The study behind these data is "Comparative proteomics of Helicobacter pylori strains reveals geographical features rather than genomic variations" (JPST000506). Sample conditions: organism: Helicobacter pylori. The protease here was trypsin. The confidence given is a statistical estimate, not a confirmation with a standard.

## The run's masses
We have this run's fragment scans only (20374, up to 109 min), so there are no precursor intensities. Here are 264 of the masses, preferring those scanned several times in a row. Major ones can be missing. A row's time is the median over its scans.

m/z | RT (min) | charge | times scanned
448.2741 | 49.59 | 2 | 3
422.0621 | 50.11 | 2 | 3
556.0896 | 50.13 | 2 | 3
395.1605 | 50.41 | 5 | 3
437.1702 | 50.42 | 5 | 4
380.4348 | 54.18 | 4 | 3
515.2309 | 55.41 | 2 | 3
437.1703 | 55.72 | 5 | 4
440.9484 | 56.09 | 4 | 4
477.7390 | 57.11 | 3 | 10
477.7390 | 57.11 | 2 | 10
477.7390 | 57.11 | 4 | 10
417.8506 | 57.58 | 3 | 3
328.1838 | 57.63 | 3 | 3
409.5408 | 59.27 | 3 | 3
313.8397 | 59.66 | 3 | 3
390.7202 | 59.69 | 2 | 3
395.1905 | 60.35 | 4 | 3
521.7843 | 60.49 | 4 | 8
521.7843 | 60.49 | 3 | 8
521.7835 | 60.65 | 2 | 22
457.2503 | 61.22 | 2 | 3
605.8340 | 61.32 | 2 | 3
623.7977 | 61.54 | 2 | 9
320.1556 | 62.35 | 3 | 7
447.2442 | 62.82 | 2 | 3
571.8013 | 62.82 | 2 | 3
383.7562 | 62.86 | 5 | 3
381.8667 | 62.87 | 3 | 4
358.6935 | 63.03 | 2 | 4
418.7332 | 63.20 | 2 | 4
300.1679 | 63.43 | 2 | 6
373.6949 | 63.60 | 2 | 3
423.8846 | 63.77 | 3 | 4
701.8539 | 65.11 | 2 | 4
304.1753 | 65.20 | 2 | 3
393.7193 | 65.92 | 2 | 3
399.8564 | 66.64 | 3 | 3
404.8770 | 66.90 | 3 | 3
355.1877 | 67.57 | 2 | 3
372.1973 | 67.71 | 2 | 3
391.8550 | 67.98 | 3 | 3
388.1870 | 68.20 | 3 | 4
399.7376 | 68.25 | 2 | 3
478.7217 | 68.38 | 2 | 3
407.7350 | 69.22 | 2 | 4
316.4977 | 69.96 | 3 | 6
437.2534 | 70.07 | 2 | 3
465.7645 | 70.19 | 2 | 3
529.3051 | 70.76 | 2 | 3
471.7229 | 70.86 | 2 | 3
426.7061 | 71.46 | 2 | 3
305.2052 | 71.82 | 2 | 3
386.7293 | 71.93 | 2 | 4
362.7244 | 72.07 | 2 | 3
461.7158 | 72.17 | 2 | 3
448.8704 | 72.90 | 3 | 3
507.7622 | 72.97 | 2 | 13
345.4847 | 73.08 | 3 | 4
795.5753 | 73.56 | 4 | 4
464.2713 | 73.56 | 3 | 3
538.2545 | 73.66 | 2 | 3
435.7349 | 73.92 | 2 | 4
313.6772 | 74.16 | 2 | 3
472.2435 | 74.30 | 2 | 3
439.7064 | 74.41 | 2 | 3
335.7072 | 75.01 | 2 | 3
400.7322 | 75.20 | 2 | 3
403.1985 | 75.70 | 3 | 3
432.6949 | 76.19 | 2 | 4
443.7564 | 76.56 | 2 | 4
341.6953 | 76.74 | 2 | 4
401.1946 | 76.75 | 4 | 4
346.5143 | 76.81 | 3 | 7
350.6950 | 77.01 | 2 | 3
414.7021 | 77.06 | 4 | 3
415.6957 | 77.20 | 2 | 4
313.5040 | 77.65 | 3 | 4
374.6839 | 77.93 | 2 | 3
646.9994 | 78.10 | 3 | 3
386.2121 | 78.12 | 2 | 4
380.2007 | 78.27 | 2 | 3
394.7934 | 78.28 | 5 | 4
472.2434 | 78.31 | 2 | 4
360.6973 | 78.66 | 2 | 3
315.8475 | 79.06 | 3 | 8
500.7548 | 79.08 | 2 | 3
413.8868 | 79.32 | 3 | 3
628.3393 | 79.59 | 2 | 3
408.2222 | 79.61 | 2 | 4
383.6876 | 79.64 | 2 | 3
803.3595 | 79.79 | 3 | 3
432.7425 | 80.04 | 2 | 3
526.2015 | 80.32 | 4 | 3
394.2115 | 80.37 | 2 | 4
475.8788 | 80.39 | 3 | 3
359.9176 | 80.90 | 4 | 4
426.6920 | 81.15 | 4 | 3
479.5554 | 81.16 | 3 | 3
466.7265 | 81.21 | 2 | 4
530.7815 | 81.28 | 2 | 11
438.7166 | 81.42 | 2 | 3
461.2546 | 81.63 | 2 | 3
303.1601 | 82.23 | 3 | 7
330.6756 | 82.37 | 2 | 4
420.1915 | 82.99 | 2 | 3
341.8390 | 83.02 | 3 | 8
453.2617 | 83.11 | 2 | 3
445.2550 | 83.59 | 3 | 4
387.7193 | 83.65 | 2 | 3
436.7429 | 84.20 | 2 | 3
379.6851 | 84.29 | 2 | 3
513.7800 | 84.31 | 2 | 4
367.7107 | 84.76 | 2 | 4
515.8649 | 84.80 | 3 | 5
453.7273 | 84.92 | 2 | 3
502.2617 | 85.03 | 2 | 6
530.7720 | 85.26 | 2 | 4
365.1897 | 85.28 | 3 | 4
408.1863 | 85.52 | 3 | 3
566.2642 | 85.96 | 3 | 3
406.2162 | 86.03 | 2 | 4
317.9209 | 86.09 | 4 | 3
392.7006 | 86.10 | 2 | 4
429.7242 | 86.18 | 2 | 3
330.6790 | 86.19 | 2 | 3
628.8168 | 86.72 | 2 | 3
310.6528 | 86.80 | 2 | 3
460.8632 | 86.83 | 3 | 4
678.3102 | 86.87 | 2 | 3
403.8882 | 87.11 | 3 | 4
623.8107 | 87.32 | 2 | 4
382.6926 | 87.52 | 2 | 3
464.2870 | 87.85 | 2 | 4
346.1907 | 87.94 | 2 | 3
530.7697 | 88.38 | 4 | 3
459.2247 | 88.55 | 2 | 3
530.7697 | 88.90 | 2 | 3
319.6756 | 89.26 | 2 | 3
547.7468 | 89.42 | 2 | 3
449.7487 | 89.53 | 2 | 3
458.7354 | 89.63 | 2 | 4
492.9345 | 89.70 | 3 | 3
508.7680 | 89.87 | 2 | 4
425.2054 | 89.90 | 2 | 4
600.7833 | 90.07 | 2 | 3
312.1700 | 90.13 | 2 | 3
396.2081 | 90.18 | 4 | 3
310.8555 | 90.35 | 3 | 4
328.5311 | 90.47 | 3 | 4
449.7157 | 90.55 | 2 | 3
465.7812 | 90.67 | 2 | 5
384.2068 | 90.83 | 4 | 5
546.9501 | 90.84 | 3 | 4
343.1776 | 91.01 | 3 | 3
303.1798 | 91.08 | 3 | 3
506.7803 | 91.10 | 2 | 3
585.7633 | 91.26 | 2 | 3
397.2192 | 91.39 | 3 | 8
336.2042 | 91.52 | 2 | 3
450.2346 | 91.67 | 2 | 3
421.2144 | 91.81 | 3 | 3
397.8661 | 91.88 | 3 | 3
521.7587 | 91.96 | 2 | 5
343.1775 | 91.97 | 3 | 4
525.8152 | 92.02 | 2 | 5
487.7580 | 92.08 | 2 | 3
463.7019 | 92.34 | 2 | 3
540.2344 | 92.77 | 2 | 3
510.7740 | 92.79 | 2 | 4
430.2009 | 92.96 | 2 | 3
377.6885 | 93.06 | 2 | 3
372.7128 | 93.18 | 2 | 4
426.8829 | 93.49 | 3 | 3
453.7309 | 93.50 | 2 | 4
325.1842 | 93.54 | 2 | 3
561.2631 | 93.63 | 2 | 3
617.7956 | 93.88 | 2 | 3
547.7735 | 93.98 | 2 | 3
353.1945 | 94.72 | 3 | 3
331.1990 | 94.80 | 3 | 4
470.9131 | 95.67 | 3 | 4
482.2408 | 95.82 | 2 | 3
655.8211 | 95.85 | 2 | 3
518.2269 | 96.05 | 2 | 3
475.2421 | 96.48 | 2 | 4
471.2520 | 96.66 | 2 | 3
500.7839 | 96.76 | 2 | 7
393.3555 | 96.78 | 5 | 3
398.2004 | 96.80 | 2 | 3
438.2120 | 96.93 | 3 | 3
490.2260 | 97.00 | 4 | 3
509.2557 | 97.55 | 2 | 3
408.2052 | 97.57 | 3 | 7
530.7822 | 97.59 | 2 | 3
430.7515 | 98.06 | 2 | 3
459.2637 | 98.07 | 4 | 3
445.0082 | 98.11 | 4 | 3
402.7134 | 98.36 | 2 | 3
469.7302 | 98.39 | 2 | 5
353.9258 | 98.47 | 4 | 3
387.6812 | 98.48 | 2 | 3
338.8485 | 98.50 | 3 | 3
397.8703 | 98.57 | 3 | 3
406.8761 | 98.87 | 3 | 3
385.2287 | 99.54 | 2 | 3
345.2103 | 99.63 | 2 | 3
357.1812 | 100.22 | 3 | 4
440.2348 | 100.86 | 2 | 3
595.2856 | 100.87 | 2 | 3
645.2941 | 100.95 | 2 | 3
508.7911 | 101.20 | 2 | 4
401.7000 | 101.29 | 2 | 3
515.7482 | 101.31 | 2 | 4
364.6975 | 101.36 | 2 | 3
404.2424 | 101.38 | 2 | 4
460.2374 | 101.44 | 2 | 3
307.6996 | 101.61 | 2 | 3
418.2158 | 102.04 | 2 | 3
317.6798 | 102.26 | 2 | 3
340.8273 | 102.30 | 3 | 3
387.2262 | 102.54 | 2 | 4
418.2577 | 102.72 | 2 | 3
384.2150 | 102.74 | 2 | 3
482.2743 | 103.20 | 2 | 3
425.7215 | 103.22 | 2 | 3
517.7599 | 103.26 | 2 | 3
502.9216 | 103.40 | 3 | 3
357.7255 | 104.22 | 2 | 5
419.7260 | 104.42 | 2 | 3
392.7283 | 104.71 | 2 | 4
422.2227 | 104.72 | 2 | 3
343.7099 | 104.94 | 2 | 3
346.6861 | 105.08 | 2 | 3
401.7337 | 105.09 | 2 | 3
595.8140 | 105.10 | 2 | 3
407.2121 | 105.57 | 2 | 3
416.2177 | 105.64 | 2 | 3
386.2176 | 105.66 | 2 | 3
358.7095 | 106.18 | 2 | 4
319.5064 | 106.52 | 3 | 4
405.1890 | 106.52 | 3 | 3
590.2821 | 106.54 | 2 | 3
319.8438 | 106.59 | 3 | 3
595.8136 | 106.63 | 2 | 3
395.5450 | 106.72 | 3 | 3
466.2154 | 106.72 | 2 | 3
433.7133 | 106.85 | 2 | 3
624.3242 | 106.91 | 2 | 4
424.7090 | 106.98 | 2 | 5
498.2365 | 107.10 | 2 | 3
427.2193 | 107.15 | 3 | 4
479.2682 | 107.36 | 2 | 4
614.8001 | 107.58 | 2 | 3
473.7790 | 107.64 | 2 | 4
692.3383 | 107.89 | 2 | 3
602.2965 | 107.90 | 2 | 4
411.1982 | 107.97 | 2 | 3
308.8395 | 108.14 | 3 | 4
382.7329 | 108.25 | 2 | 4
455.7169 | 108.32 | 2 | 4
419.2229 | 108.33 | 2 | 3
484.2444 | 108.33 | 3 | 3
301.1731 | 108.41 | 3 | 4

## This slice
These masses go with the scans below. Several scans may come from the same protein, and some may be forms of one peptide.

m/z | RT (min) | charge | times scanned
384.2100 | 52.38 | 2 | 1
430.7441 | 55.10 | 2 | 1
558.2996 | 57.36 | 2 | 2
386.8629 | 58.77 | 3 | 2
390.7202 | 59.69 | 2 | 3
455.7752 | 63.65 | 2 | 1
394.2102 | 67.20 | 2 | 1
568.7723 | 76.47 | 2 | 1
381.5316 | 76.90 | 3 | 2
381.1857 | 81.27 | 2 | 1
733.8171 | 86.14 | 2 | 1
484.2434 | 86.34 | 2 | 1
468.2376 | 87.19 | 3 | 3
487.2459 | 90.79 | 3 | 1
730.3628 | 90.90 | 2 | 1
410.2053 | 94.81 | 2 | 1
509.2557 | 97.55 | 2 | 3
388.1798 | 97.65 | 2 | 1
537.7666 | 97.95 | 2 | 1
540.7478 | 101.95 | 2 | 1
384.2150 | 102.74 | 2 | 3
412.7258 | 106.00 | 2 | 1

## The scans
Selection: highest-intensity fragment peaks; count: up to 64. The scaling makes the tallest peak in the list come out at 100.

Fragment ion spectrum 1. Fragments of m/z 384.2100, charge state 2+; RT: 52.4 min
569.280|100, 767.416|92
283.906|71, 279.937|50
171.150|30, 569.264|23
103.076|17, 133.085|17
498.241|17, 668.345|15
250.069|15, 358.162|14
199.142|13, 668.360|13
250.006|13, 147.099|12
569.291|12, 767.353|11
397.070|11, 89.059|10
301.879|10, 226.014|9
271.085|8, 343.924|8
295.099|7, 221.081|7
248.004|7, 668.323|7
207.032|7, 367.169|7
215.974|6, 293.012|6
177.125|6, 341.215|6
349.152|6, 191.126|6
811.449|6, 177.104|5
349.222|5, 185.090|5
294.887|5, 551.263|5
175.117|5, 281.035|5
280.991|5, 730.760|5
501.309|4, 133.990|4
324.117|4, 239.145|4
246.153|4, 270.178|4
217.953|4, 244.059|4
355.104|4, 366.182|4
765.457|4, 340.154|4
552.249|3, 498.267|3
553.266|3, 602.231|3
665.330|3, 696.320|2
Leading candidate: VVADHAR, probability 98%
Ions assigned: 171.150: a2 | 175.117: y1 | 199.142: b2 | 246.153: y2 | 270.178: b3 | 366.182: y3-NH3 | 498.241: y4 | 551.263: y5-H2O | 552.249: y5-NH3 | 569.280: y5 | 668.345: y6

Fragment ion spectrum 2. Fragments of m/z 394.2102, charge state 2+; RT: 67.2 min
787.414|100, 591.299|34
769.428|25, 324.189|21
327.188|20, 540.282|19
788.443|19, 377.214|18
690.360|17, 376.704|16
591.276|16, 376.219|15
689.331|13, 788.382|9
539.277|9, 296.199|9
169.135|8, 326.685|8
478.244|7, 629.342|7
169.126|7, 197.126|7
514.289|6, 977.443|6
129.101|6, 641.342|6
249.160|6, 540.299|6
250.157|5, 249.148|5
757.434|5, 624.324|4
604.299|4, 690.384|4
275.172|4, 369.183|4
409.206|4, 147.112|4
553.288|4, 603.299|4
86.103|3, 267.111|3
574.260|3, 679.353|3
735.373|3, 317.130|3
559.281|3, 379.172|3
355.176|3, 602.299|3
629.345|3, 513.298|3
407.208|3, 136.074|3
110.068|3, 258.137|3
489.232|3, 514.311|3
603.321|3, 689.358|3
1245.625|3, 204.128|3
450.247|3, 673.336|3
Leading candidate: PVGMQQK, probability 50% / something unlisted, probability 50%
Ions assigned: 129.101: y1-H2O | 147.112: y1 | 169.135: a2 | 197.126: b2 | 275.172: y2 | 574.260: y5-NH3 | 591.299: y5 | 673.336: y6-NH3 | 690.360: y6 | 787.414: precursor

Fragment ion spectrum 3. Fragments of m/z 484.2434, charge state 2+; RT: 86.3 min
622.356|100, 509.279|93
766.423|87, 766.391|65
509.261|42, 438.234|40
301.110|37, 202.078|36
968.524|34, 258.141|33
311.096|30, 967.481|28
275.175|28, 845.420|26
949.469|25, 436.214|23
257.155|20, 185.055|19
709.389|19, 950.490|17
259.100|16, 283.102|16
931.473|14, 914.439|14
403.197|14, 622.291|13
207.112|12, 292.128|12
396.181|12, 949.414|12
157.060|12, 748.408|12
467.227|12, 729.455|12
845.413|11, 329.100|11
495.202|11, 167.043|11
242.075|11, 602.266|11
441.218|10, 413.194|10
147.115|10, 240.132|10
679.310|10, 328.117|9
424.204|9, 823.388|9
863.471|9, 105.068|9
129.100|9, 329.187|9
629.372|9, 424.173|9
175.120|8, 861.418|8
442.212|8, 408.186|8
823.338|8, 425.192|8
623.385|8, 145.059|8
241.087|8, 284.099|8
Leading candidate: SNGSIAYQK, probability 99%
Ions assigned: 147.115: y1 | 185.055: b2-NH3 | 242.075: b3-NH3 | 258.141: y2-NH3 | 259.100: b3 | 275.175: y2 | 329.187: GSIA internal | 438.234: y3 | 441.218: b5-H2O | 509.279: y4 | 622.356: y5 | 709.389: y6 | 748.408: y7-H2O | 766.423: y7

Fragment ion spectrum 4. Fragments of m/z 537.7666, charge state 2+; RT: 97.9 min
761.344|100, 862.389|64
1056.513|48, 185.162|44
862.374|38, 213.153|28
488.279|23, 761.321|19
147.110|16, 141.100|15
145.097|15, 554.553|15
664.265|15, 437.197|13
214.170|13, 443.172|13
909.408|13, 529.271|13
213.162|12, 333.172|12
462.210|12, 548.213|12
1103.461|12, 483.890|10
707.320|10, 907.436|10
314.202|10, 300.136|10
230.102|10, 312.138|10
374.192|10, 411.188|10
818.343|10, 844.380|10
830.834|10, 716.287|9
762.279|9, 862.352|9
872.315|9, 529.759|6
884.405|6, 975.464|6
Leading candidate: VLTPSDEE[Carbamidomethyl]K, probability 70% / something unlisted, probability 30%
Ions assigned: 147.110: y1 | 185.162: a2 | 213.162: b2 | 314.202: b3 | 333.172: y2 | 462.210: y3 | 664.265: y5 | 761.321: y6 | 844.380: y7-H2O | 862.374: y7 | 975.464: y8

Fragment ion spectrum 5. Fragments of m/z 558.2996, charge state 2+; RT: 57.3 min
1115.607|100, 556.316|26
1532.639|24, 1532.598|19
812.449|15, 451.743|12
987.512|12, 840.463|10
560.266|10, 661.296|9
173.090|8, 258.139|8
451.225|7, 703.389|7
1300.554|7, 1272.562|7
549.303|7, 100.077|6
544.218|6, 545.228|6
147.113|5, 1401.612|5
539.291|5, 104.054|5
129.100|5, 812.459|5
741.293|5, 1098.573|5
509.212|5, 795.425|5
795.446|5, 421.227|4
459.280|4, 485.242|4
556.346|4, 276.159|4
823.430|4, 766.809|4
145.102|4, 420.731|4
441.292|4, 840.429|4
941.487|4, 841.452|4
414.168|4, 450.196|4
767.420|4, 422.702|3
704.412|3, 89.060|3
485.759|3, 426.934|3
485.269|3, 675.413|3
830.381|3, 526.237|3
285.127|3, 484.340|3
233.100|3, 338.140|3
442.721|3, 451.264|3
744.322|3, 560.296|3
Leading candidate: [Carbamidomethyl]-RVKDFHEK, probability 35% / RVK[Carbamidomethyl]DFHEK, probability 25% / something unlisted, probability 40%
Ions assigned for the first candidate: 147.113: y1 | 276.159: y2 | 420.731: b6++ | 441.292: b3 | 451.743: y7++ | 485.242: b7++ | 539.291: b4-NH3 | 549.303: precursor-H2O++ | 556.316: b4 | 703.389: b5 | 812.449: a6 | 823.430: b6-NH3 | 840.463: b6

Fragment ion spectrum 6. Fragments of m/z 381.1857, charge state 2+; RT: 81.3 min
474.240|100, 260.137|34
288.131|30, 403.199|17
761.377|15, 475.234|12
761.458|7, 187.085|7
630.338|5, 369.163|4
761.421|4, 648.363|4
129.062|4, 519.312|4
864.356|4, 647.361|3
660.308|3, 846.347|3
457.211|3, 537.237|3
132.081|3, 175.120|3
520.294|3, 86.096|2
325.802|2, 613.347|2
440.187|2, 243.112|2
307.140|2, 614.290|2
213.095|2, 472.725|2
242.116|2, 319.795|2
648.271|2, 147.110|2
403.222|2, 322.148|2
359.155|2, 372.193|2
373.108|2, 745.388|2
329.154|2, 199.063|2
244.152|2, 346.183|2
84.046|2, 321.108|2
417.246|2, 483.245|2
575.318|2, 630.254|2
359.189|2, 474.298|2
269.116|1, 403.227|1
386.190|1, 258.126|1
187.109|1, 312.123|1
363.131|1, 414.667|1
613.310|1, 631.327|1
Leading candidate: TWAGGNR, probability 80% / something unlisted, probability 20%
Ions assigned: 175.120: y1 | 260.137: a2 | 288.131: b2 | 322.148: y6-NH3++ | 329.154: y3-NH3 | 346.183: y3 | 403.199: y4 | 457.211: y5-NH3 | 474.240: y5

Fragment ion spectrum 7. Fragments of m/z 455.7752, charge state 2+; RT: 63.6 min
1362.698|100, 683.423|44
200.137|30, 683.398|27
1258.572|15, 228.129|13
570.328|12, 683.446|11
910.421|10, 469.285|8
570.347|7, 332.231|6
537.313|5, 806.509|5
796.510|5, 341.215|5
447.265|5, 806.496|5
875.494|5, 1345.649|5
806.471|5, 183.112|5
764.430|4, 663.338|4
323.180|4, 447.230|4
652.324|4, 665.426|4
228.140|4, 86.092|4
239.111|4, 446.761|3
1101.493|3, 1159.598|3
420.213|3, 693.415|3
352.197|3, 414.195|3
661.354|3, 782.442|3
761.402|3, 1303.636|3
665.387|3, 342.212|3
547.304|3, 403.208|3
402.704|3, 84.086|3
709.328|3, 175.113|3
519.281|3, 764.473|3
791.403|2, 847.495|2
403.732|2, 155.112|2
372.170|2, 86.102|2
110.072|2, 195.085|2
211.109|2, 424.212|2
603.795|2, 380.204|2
Leading candidate: NILTHGKK, probability 99%
Ions assigned: 110.072: H immonium | 200.137: a2 | 211.109: b2-NH3 | 228.129: b2 | 323.180: HGK internal | 332.231: y3 | 341.215: b3 | 342.212: y6++ | 352.197: LTH internal | 446.761: precursor-H2O++ | 447.265: precursor-NH3++ | 469.285: y4 | 570.328: y5 | 683.423: y6 | 764.430: b7 | 796.510: y7

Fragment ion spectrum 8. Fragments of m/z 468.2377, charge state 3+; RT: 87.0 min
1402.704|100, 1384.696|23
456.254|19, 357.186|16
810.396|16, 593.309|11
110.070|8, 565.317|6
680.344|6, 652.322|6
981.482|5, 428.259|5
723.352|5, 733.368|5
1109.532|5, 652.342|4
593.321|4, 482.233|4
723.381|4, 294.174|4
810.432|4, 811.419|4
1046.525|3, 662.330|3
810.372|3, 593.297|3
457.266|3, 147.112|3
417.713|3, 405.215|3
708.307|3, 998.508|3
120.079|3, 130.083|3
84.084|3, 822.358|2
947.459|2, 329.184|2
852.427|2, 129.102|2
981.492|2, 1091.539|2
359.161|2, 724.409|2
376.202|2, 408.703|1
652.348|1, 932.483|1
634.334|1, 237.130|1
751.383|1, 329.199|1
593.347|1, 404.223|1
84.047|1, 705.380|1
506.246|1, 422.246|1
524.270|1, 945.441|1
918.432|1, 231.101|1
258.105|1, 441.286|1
Leading candidate: RAEVHSATEQFK, probability 99%
Ions assigned: 110.070: H immonium | 120.079: F immonium | 129.102: y1-H2O | 147.112: y1 | 329.199: a3 | 357.186: b3 | 376.202: b7++ | 405.215: y3-NH3 | 417.713: b8-H2O++ | 422.246: y3 | 428.259: a4 | 456.254: b4 | 482.233: b9-H2O++ | 565.317: a5 | 593.321: b5 | 652.322: y5 | 652.348: a6 | 662.330: b6-H2O | 680.344: b6 | 723.381: y6 | 733.368: b7-H2O | 751.383: b7 | 810.396: y7 | 852.427: b8 | 947.459: y8 | 981.482: b9 | 1046.525: y9 | 1091.539: b10-H2O | 1109.532: b10 | 1402.704: precursor

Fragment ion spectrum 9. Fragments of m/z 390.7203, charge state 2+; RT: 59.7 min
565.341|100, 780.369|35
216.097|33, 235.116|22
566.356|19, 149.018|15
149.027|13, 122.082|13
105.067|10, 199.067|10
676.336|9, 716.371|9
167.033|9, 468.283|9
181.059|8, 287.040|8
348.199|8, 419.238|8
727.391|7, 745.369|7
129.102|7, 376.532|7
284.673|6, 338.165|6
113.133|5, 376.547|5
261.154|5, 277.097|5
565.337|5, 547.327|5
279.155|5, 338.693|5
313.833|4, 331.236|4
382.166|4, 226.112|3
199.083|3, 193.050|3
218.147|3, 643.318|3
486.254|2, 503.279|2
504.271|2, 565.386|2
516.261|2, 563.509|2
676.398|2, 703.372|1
Leading candidate: no peptide assigned

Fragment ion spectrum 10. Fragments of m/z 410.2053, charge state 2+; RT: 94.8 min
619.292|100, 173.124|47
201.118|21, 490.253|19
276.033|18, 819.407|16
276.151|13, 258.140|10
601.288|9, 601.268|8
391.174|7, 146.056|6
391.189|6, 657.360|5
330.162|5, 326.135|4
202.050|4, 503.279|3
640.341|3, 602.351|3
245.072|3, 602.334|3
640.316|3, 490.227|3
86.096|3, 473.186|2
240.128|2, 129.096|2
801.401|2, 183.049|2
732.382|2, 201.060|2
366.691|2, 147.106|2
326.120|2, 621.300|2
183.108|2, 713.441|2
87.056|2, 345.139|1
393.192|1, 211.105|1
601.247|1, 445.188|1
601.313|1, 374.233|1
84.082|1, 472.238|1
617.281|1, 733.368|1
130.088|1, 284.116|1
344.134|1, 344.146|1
Leading candidate: SLEVDEK, probability 99%
Ions assigned: 84.082: K-NH3 immonium | 86.096: L/I immonium | 130.088: y1-NH3 | 258.140: y2-H2O | 276.151: y2 | 326.135: EVD-H2O internal | 330.162: b3 | 344.146: EVD internal | 366.691: y6++ | 391.189: y3 | 472.238: y4-H2O | 473.186: EVDE internal | 490.253: y4 | 601.288: y5-H2O | 619.292: y5 | 732.382: y6 | 819.407: precursor

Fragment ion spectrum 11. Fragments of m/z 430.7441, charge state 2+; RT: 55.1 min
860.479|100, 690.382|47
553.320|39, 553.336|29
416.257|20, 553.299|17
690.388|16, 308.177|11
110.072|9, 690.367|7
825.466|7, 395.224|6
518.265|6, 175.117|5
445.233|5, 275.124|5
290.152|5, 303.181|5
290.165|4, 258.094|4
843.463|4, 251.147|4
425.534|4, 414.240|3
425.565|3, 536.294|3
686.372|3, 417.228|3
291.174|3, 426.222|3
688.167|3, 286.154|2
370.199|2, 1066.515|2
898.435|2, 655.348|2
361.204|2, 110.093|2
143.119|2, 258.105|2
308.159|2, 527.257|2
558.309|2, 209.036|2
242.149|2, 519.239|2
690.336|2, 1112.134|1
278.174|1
Leading candidate: AVHHLQR, probability 99%
Ions assigned: 110.072: H immonium | 143.119: a2 | 175.117: y1 | 286.154: y2-NH3 | 290.165: b3-H2O | 303.181: y2 | 308.177: b3 | 395.224: y6++ | 416.257: y3 | 445.233: b4 | 536.294: y4-NH3 | 553.320: y4 | 558.309: b5 | 686.372: b6 | 690.382: y5 | 860.479: precursor

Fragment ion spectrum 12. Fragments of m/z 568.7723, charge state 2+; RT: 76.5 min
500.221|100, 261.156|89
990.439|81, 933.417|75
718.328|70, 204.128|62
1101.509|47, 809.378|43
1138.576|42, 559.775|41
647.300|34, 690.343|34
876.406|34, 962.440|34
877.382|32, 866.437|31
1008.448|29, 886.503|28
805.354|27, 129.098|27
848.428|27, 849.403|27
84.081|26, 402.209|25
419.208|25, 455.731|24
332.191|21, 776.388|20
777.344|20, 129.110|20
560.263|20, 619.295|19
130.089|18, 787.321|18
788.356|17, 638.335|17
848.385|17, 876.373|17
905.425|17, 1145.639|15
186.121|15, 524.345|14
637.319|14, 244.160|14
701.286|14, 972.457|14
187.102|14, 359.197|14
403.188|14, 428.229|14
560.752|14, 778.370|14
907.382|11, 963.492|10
Leading candidate: GGGRGDFASAGGK, probability 99%
Ions assigned: 84.081: K-NH3 immonium | 130.089: y1-NH3 | 261.156: y3 | 332.191: y4 | 403.188: b9++ | 500.221: b6 | 559.775: precursor-H2O++ | 560.263: precursor-NH3++ | 619.295: a7 | 637.319: y7 | 647.300: b7 | 718.328: b8 | 805.354: b9 | 809.378: y9 | 876.406: b10 | 905.425: a11 | 933.417: b11 | 962.440: a12 | 990.439: b12

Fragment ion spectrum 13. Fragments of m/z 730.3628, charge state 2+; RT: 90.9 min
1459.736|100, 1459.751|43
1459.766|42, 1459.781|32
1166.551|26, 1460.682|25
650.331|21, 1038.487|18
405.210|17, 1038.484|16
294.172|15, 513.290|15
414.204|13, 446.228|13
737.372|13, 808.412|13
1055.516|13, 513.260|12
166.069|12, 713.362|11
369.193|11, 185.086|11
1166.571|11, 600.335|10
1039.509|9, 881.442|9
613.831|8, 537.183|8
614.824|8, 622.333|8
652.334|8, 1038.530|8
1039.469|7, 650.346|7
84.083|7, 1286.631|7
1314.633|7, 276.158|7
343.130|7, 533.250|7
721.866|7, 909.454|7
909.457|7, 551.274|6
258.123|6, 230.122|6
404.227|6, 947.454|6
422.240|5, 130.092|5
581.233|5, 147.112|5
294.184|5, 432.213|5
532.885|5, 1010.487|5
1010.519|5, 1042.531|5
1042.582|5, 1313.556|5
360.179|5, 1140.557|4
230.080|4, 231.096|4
Relative to scan 8, this peptide measures about 57.02 Da heavier. Recurring here: that scan's y1, y3, y5 and y8. Shifted by that mass: that scan's b3 to 414.204, b5 to 650.331, b6 to 737.372, b7 to 808.412, b8 to 909.454.
Leading candidate: [Carbamidomethyl]-RAEVHSATEQFK, probability 60% / RAE[Carbamidomethyl]VHSATEQFK, probability 10% / something unlisted, probability 30%
Ions assigned for the first candidate: 147.112: y1 | 294.184: y2 | 360.179: b6-H2O++ | 369.193: b6++ | 404.227: y3-H2O | 405.210: y3-NH3 | 414.204: b3 | 422.240: y3 | 446.228: b8-H2O++ | 551.274: y4 | 650.331: b5 | 652.334: y5 | 721.866: precursor-NH3++ | 737.372: b6 | 808.412: b7 | 909.454: b8 | 947.454: y8 | 1038.487: b9 | 1166.551: b10 | 1459.736: precursor

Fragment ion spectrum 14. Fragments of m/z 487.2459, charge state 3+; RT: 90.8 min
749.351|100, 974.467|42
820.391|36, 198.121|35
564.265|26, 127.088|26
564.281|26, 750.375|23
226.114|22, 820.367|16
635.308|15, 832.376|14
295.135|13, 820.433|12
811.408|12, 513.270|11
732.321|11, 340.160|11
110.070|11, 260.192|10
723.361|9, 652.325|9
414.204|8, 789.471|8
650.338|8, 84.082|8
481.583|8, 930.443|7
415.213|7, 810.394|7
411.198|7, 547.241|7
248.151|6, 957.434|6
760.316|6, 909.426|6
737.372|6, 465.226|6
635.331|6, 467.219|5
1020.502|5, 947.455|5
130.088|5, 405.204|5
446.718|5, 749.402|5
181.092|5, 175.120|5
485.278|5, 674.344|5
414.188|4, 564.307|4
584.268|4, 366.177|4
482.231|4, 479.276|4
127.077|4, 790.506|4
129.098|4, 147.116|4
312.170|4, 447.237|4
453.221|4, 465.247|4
Leading candidate: [Carbamidomethyl]-RAEVHSATEQFK, probability 25% / RAE[Carbamidomethyl]VHSATEQFK, probability 15% / something unlisted, probability 60%
Ions assigned for the first candidate: 110.070: H immonium | 130.088: y1-NH3 | 405.204: y3-NH3 | 414.204: b3 | 446.718: b8-NH3++ | 465.226: y8-H2O++ | 485.278: a4 | 513.270: b4 | 635.308: y5-NH3 | 650.338: b5 | 652.325: y5 | 723.361: y6 | 737.372: b6 | 810.394: y7 | 930.443: y8-NH3 | 947.455: y8 | 1020.502: b9-H2O

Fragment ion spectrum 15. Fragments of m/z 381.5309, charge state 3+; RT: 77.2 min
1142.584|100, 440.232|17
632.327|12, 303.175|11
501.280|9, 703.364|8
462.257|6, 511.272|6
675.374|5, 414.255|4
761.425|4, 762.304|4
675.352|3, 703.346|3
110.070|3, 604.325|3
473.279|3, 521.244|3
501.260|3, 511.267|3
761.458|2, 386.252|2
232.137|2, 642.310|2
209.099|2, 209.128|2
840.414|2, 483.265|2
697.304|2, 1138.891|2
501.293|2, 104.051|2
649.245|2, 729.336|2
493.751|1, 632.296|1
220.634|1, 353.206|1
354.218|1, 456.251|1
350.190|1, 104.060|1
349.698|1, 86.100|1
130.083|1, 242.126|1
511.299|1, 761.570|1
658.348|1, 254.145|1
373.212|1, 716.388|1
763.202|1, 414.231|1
Leading candidate: RGSLSMAHAGR, probability 60% / RGSISMAHAGR, probability 40%
Ions assigned for the first candidate: 104.051: M immonium | 110.070: H immonium | 232.137: y2 | 303.175: y3 | 440.232: y4 | 473.279: a5 | 483.265: b5-H2O | 493.751: y10++ | 501.280: b5 | 511.272: y5 | 604.325: a6 | 632.327: b6 | 642.310: y6 | 703.364: b7 | 729.336: y7 | 840.414: b8 | 1142.584: precursor

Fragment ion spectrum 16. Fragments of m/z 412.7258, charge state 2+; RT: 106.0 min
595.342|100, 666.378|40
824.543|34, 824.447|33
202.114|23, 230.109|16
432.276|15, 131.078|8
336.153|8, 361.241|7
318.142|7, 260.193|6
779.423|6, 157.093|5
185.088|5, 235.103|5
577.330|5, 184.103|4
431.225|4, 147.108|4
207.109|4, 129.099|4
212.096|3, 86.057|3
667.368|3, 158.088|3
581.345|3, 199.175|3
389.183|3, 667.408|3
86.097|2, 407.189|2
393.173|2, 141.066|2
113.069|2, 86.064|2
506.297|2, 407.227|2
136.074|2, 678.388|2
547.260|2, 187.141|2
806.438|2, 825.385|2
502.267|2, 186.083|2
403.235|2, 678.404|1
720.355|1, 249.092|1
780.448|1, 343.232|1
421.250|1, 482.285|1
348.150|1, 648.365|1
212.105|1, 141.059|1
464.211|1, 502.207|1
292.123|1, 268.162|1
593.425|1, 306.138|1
Leading candidate: [Carbamidomethyl]-TAYATIK, probability 75% / something unlisted, probability 25%
Ions assigned: 86.097: L/I immonium | 131.078: a1 | 136.074: Y immonium | 202.114: a2 | 212.105: b2-H2O | 230.109: b2 | 260.193: y2 | 318.142: YAT-H2O internal | 336.153: YAT internal | 343.232: y3-H2O | 361.241: y3 | 393.173: b3 | 407.189: AYAT internal | 432.276: y4 | 464.211: b4 | 577.330: y5-H2O | 595.342: y5 | 648.365: y6-H2O | 666.378: y6 | 824.447: precursor

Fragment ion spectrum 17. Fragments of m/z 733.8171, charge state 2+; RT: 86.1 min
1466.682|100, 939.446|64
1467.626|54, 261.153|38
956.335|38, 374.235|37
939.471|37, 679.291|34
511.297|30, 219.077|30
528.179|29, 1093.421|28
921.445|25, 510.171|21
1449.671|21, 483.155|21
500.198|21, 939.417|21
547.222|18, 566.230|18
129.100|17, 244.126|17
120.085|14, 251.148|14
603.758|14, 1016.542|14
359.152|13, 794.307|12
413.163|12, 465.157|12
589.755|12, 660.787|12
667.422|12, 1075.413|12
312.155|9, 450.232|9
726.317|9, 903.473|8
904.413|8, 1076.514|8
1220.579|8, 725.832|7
Leading candidate: DMGSHPSEDHLNK, probability 99%
Ions assigned: 219.077: a2 | 244.126: y2-NH3 | 251.148: HL internal | 261.153: y2 | 374.235: y3 | 510.171: b5-H2O | 511.297: y4 | 528.179: b5 | 603.758: b11++ | 921.445: y8-H2O | 939.446: y8 | 956.335: b9 | 1076.514: y9 | 1093.421: b10 | 1220.579: y11

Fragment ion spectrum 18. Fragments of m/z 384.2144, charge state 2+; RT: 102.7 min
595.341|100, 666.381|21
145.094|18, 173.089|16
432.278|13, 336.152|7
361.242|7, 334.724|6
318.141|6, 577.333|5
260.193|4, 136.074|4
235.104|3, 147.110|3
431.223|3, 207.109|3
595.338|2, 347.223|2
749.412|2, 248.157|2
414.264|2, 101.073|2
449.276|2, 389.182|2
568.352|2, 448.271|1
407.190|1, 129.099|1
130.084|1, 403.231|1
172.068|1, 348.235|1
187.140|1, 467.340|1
Leading candidate: TAYATIK, probability 99%
Ions assigned: 130.084: y1-NH3 | 136.074: Y immonium | 145.094: a2 | 147.110: y1 | 173.089: b2 | 235.104: AY internal | 260.193: y2 | 318.141: b3-H2O | 336.152: b3 | 361.242: y3 | 389.182: b4-H2O | 407.190: b4 | 414.264: y4-H2O | 432.278: y4 | 577.333: y5-H2O | 595.341: y5 | 666.381: y6

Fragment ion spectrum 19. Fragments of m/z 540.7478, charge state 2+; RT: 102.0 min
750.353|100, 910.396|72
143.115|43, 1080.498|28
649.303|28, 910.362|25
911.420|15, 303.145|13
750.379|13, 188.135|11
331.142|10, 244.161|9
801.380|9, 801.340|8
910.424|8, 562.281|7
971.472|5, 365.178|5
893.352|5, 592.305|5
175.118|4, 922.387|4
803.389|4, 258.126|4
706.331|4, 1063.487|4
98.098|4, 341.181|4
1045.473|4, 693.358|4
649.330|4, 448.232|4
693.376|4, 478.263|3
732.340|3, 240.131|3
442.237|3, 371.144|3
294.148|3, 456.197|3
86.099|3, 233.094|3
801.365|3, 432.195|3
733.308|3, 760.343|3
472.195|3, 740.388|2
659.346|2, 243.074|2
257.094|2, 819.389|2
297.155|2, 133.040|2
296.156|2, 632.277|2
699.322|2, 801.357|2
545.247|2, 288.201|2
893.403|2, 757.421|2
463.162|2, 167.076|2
Leading candidate: [Carbamidomethyl]-IC[Carbamidomethyl]TSNC[Carbamidomethyl]IR, probability 85% / something unlisted, probability 15%
Ions assigned: 175.118: y1 | 288.201: y2 | 303.145: a2 | 331.142: b2 | 448.232: y3 | 463.162: C[Carbamidomethyl]TSN internal | 545.247: y4-NH3 | 632.277: y5-NH3 | 649.303: y5 | 732.340: y6-H2O | 750.353: y6 | 893.352: y7-NH3

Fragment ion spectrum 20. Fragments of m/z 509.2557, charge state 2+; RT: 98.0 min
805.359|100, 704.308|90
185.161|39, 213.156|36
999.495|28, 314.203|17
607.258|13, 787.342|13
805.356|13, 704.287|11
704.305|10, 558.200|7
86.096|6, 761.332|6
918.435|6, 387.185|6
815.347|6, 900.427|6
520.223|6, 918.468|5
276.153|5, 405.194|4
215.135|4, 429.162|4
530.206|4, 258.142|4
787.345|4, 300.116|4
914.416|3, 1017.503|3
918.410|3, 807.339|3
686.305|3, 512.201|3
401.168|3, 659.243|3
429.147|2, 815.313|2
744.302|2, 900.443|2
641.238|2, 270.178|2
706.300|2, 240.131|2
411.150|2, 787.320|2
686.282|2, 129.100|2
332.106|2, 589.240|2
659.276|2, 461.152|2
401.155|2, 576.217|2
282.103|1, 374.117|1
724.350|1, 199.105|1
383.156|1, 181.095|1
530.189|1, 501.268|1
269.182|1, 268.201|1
Leading candidate: VLTPSDEEK, probability 99%
Ions assigned: 86.096: L/I immonium | 129.100: y1-H2O | 181.095: TP-H2O internal | 185.161: a2 | 199.105: TP internal | 213.156: b2 | 258.142: y2-H2O | 276.153: y2 | 300.116: PSD internal | 314.203: b3 | 332.106: SDE internal | 374.117: DEE internal | 387.185: y3-H2O | 405.194: y3 | 429.162: PSDE internal | 461.152: SDEE internal | 520.223: y4 | 558.200: PSDEE internal | 589.240: y5-H2O | 607.258: y5 | 686.305: y6-H2O | 704.308: y6 | 724.350: b7-H2O | 787.345: y7-H2O | 805.359: y7 | 900.427: y8-H2O | 918.435: y8 | 1017.503: precursor

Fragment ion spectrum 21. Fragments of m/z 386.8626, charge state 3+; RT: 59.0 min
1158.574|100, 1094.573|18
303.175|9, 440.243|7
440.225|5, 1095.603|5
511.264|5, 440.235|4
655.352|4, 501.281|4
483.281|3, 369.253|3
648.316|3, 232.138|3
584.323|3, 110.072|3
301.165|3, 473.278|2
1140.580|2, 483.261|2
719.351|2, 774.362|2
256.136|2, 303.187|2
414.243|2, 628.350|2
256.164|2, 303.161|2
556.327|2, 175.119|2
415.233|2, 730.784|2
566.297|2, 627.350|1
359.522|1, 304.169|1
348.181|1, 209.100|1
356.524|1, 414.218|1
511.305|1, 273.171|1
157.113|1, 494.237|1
Leading candidate: RGSLSM[Oxidation]AHAGR, probability 60% / RGSISM[Oxidation]AHAGR, probability 40%
Ions assigned for the first candidate: 110.072: H immonium | 175.119: y1 | 232.138: y2 | 256.136: y5++ | 273.171: a3 | 301.165: b3 | 303.175: y3 | 414.243: b4 | 440.235: y4 | 473.278: a5 | 483.261: b5-H2O | 501.281: b5 | 511.264: y5 | 648.316: b6 | 655.352: b7-CH4SO | 719.351: b7 | 1158.574: precursor

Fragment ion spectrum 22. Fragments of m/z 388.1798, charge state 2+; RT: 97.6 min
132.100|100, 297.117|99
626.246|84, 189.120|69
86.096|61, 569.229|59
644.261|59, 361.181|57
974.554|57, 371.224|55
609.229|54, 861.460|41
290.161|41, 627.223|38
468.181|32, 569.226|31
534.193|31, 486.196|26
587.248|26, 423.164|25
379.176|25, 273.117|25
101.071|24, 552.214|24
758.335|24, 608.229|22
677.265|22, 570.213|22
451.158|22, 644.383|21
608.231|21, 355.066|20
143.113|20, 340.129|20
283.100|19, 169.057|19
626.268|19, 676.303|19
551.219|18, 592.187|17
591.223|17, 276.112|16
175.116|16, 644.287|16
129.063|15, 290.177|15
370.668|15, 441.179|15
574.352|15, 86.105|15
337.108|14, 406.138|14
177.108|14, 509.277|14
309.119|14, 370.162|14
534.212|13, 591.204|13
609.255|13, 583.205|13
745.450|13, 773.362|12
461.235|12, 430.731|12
Leading candidate: EGQGNTGL, probability 95%
Ions assigned: 86.096: L/I immonium | 101.071: Q immonium | 132.100: y1 | 169.057: b2-H2O | 189.120: y2 | 273.117: GNT internal | 297.117: b3-H2O | 379.176: precursor-H2O++ | 461.235: y5 | 468.181: b5-H2O | 486.196: b5 | 569.229: b6-H2O | 570.213: b6-NH3 | 587.248: b6 | 626.246: b7-H2O | 644.261: b7

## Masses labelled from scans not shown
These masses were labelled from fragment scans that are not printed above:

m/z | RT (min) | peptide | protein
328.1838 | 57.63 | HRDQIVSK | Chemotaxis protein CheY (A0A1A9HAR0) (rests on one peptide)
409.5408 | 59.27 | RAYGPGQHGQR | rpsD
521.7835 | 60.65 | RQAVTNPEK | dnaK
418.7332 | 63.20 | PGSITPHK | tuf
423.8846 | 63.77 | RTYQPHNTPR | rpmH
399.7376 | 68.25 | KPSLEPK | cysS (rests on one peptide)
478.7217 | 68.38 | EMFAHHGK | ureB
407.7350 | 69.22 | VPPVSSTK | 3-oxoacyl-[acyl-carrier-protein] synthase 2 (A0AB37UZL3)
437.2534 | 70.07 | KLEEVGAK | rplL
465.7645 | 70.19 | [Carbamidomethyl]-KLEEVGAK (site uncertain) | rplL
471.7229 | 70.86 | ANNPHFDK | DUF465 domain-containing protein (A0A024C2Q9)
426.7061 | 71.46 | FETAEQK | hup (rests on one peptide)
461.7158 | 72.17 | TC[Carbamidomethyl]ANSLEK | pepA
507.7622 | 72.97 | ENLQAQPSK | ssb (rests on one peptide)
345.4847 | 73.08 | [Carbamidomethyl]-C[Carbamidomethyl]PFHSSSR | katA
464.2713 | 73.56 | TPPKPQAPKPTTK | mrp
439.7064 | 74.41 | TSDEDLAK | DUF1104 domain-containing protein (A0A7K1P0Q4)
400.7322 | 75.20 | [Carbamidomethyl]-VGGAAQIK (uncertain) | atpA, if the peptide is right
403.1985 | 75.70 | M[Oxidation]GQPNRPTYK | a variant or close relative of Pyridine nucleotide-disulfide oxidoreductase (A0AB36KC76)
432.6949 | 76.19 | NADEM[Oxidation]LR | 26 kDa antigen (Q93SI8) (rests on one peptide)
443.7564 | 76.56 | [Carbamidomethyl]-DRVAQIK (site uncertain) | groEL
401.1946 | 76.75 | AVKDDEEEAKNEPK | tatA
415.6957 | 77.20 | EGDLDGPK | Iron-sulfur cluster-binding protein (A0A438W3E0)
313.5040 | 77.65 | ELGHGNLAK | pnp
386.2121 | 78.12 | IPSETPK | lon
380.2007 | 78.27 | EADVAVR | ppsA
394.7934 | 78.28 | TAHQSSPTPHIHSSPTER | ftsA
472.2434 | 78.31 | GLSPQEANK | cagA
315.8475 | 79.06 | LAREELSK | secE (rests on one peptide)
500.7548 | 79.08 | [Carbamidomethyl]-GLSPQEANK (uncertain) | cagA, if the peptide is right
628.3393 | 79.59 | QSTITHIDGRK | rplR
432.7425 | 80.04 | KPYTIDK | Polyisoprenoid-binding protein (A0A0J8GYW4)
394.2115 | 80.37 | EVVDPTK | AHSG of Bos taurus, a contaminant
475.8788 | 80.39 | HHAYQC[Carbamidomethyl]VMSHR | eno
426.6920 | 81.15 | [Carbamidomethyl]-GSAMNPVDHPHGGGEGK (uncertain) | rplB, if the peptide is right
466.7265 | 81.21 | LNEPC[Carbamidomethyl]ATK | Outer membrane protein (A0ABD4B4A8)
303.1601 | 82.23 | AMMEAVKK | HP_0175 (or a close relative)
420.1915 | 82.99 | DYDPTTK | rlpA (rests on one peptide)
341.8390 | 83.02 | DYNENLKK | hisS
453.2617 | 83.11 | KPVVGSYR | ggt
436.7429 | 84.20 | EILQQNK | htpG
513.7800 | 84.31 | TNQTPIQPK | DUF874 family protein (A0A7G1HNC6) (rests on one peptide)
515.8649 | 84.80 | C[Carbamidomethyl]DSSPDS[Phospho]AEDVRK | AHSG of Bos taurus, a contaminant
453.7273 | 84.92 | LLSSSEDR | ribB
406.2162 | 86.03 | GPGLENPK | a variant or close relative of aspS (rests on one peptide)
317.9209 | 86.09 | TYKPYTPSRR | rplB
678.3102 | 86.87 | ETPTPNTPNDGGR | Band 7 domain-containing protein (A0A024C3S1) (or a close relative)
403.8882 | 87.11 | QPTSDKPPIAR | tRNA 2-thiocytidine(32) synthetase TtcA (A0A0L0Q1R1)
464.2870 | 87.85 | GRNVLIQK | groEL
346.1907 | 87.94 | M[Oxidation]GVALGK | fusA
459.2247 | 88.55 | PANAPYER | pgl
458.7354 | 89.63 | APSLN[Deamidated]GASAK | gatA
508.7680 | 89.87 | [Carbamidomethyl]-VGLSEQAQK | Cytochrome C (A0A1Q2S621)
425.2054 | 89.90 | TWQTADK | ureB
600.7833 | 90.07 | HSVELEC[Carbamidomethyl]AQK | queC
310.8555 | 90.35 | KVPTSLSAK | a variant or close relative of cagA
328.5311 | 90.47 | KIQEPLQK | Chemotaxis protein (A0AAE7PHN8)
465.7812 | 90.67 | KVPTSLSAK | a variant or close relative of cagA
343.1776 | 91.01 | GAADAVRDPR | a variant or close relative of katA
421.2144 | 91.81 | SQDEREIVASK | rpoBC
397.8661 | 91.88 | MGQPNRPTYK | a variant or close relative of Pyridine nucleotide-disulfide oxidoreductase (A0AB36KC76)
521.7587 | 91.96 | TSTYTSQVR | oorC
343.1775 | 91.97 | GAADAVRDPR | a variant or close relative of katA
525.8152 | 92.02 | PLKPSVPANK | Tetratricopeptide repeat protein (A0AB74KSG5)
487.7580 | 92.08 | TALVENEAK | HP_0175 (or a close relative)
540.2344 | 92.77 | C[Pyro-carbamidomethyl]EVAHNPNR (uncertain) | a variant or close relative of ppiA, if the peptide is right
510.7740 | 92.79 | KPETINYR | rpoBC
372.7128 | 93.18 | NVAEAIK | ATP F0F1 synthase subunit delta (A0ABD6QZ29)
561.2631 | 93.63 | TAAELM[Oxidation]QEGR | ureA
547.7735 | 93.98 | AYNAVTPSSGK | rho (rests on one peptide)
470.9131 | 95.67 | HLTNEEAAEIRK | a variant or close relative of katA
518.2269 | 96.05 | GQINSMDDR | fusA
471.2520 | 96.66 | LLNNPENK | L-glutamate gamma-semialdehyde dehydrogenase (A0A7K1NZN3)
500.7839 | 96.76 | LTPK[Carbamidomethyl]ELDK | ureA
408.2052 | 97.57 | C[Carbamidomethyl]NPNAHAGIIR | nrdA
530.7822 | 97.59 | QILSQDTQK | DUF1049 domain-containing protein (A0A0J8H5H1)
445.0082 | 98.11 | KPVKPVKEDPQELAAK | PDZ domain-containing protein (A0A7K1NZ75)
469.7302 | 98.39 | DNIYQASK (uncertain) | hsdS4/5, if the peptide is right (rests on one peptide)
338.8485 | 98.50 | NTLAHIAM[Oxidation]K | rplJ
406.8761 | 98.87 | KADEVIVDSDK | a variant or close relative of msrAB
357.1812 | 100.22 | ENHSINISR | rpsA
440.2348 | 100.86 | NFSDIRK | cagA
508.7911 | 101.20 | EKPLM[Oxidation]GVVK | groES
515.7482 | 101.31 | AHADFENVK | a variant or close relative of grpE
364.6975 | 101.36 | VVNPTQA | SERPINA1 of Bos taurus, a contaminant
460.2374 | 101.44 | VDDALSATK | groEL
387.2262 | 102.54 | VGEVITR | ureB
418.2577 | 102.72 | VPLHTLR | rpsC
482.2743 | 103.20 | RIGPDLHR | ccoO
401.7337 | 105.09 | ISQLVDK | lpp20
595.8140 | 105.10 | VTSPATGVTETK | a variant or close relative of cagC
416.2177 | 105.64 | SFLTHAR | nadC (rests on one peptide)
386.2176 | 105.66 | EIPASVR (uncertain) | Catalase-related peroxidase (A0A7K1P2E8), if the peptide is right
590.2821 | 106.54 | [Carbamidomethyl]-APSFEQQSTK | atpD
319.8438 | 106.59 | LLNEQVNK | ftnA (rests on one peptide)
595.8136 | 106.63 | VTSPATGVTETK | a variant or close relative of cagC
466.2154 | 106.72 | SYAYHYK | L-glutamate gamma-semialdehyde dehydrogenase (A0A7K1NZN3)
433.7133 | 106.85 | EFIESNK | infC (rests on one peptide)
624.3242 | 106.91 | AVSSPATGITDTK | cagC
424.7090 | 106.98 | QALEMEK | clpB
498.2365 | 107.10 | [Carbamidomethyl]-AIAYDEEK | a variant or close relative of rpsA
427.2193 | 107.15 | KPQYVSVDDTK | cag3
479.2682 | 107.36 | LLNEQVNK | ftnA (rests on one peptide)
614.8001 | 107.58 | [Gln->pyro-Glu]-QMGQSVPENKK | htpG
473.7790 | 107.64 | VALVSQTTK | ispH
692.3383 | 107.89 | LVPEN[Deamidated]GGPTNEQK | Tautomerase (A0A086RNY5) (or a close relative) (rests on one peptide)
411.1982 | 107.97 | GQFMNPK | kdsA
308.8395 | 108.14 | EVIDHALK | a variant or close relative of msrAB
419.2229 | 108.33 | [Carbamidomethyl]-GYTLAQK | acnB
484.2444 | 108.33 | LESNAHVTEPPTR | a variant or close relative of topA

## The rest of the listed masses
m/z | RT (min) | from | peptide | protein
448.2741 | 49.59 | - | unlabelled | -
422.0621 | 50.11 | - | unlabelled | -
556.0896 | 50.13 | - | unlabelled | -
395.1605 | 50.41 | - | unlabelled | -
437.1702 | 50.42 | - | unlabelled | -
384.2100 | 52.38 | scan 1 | VVADHAR | alaS
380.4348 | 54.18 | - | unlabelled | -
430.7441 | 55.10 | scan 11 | AVHHLQR | nuoI
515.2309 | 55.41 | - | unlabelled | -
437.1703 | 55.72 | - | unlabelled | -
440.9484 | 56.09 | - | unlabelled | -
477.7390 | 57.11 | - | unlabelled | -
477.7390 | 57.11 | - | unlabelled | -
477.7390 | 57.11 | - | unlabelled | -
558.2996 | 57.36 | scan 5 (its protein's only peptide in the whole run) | [Carbamidomethyl]-RVKDFHEK (only a guess) | 26 kDa antigen (Q93SI8), if the peptide is right (rests on one peptide)
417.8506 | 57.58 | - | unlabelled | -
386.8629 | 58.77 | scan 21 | RGSLSM[Oxidation]AHAGR (I or L uncertain) | ppiA
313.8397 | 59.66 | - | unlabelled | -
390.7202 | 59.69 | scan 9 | unlabelled | -
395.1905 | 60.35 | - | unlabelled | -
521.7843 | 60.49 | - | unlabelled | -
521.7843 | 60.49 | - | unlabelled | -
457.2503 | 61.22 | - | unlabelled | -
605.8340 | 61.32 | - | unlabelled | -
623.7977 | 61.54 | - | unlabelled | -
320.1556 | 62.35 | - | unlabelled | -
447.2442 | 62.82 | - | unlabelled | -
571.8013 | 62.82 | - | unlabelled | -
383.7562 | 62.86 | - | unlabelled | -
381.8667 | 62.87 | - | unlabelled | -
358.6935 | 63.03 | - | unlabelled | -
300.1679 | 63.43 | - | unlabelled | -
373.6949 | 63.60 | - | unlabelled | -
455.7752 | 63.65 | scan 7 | NILTHGKK | ccoP
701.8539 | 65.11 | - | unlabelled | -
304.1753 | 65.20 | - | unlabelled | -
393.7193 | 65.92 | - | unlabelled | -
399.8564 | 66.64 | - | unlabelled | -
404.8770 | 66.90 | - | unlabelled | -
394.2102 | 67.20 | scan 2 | PVGMQQK (uncertain) | fcl, if the peptide is right
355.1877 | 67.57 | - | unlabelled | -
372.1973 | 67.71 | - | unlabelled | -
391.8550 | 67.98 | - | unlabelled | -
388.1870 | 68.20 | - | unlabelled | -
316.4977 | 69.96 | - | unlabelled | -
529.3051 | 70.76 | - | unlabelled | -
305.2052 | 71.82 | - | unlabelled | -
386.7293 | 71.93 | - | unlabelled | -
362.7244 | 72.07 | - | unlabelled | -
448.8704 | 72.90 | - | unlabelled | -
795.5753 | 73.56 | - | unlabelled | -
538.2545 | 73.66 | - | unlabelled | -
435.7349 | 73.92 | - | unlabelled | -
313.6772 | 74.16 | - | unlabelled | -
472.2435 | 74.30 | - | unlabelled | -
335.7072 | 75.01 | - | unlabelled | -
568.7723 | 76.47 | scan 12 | GGGRGDFASAGGK | a variant or close relative of alaS
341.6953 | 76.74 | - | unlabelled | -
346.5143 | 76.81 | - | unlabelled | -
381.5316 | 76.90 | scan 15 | RGSLSMAHAGR (I or L uncertain) | ppiA
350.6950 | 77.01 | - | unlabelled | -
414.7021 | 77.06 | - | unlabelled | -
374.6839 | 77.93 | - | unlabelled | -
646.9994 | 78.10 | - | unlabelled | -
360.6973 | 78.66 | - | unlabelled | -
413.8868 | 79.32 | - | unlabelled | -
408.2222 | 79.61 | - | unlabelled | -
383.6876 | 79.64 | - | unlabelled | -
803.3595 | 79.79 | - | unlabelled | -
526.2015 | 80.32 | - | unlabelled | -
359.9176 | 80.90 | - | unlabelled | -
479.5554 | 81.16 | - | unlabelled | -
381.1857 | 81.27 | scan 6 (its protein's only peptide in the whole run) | TWAGGNR (uncertain) | Toxin (A0ABD7CCW3), if the peptide is right (rests on one peptide)
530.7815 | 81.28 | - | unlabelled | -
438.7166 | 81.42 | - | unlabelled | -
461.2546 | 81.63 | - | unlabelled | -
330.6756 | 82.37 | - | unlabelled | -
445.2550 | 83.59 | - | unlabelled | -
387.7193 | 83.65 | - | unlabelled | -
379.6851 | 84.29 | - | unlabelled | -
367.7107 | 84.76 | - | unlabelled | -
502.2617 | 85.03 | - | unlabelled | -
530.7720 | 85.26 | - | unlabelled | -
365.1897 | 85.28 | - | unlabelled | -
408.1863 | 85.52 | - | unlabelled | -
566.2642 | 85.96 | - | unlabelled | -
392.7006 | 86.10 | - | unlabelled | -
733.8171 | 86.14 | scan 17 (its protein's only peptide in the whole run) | DMGSHPSEDHLNK | Methyltransferase (A0AAX0RIA6) (rests on one peptide)
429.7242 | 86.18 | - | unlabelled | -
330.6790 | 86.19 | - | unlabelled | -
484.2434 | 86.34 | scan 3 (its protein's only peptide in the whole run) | SNGSIAYQK | ParA family protein (A0A1Q2PBS4) (rests on one peptide)
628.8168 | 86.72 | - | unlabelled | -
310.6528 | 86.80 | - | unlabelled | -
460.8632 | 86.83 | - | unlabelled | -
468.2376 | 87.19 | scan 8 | RAEVHSATEQFK | nuoI
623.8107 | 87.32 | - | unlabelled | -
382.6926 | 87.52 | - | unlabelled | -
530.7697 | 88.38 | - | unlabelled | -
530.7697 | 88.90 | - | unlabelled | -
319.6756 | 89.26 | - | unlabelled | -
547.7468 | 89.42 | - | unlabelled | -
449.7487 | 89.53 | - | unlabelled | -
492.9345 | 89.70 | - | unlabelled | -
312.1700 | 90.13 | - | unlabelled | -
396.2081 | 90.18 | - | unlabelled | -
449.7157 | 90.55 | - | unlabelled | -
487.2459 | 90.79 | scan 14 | [Carbamidomethyl]-RAEVHSATEQFK (only a guess) | nuoI, if the peptide is right
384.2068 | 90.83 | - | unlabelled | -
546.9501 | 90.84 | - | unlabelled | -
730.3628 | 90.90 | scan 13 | [Carbamidomethyl]-RAEVHSATEQFK (uncertain) | nuoI, if the peptide is right
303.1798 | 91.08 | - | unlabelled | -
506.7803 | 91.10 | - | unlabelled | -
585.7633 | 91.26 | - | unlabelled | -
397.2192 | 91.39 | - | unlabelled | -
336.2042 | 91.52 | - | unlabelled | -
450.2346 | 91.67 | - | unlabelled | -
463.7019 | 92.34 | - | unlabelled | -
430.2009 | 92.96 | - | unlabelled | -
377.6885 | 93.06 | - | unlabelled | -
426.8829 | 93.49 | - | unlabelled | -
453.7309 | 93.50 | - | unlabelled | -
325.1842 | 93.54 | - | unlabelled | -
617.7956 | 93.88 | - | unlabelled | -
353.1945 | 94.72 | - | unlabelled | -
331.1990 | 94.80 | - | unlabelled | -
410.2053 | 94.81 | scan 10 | SLEVDEK | LPP20 family lipoprotein (A0A438QEL2)
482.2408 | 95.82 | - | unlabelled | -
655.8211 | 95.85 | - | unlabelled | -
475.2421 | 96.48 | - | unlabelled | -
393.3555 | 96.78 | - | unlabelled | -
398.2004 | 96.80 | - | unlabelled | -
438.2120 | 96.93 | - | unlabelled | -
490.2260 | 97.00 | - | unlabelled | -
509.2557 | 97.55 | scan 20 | VLTPSDEEK | LPP20 family lipoprotein (A0A438QEL2)
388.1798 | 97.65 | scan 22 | EGQGNTGL | LPP20 family lipoprotein (A0A438QEL2)
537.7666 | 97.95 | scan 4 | VLTPSDEE[Carbamidomethyl]K (uncertain) | LPP20 family lipoprotein (A0A438QEL2), if the peptide is right
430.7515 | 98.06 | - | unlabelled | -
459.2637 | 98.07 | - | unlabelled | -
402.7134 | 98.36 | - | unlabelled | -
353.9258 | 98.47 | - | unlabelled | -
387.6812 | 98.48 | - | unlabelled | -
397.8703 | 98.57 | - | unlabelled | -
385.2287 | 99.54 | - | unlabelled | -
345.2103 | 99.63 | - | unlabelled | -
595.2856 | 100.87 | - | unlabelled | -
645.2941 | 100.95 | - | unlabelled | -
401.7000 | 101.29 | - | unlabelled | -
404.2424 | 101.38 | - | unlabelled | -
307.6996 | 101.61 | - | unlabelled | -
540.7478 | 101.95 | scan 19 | [Carbamidomethyl]-IC[Carbamidomethyl]TSNC[Carbamidomethyl]IR | nuoI
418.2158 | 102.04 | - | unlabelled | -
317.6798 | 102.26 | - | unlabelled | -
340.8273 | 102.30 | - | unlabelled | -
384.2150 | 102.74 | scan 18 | TAYATIK | ppiA
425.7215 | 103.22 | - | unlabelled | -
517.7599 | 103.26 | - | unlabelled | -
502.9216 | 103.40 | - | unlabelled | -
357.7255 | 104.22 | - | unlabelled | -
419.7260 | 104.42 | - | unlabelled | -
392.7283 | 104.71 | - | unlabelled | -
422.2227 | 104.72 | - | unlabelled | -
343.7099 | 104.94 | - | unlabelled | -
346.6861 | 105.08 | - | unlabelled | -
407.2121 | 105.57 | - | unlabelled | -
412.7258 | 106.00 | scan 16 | [Carbamidomethyl]-TAYATIK (uncertain) | ppiA, if the peptide is right
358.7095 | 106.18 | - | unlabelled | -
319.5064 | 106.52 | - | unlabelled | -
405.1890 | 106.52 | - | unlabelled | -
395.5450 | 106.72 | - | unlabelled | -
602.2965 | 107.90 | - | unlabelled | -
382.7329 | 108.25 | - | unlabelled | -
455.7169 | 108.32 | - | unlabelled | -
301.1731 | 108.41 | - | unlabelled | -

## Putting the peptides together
- Scans 1 and 12: 2 peptides of Alanine--tRNA ligase (alaS, Q9ZJY5) or of its close relatives.
- Scans 8, 11 and 19: 3 peptides of NADH-quinone oxidoreductase subunit I (nuoI, Q9ZJV9). These scans cover residues 12-23, 67-73 and 91-98 of its 220 residues. Scans 13 and 14 may belong here too.
- Scans 10, 20 and 22: 3 peptides of LPP20 family lipoprotein (ECC12_00550, A0A438QEL2). These scans cover residues 221-229, 266-272 and 296-303 of its 303 residues. Scan 4 may belong here too.
- Scans 15, 18 and 21: 2 peptides of Peptidyl-prolyl cis-trans isomerase (ppiA, O25982). These scans cover residues 18-24 and 99-109 of its 163 residues. Scan 16 may belong here too.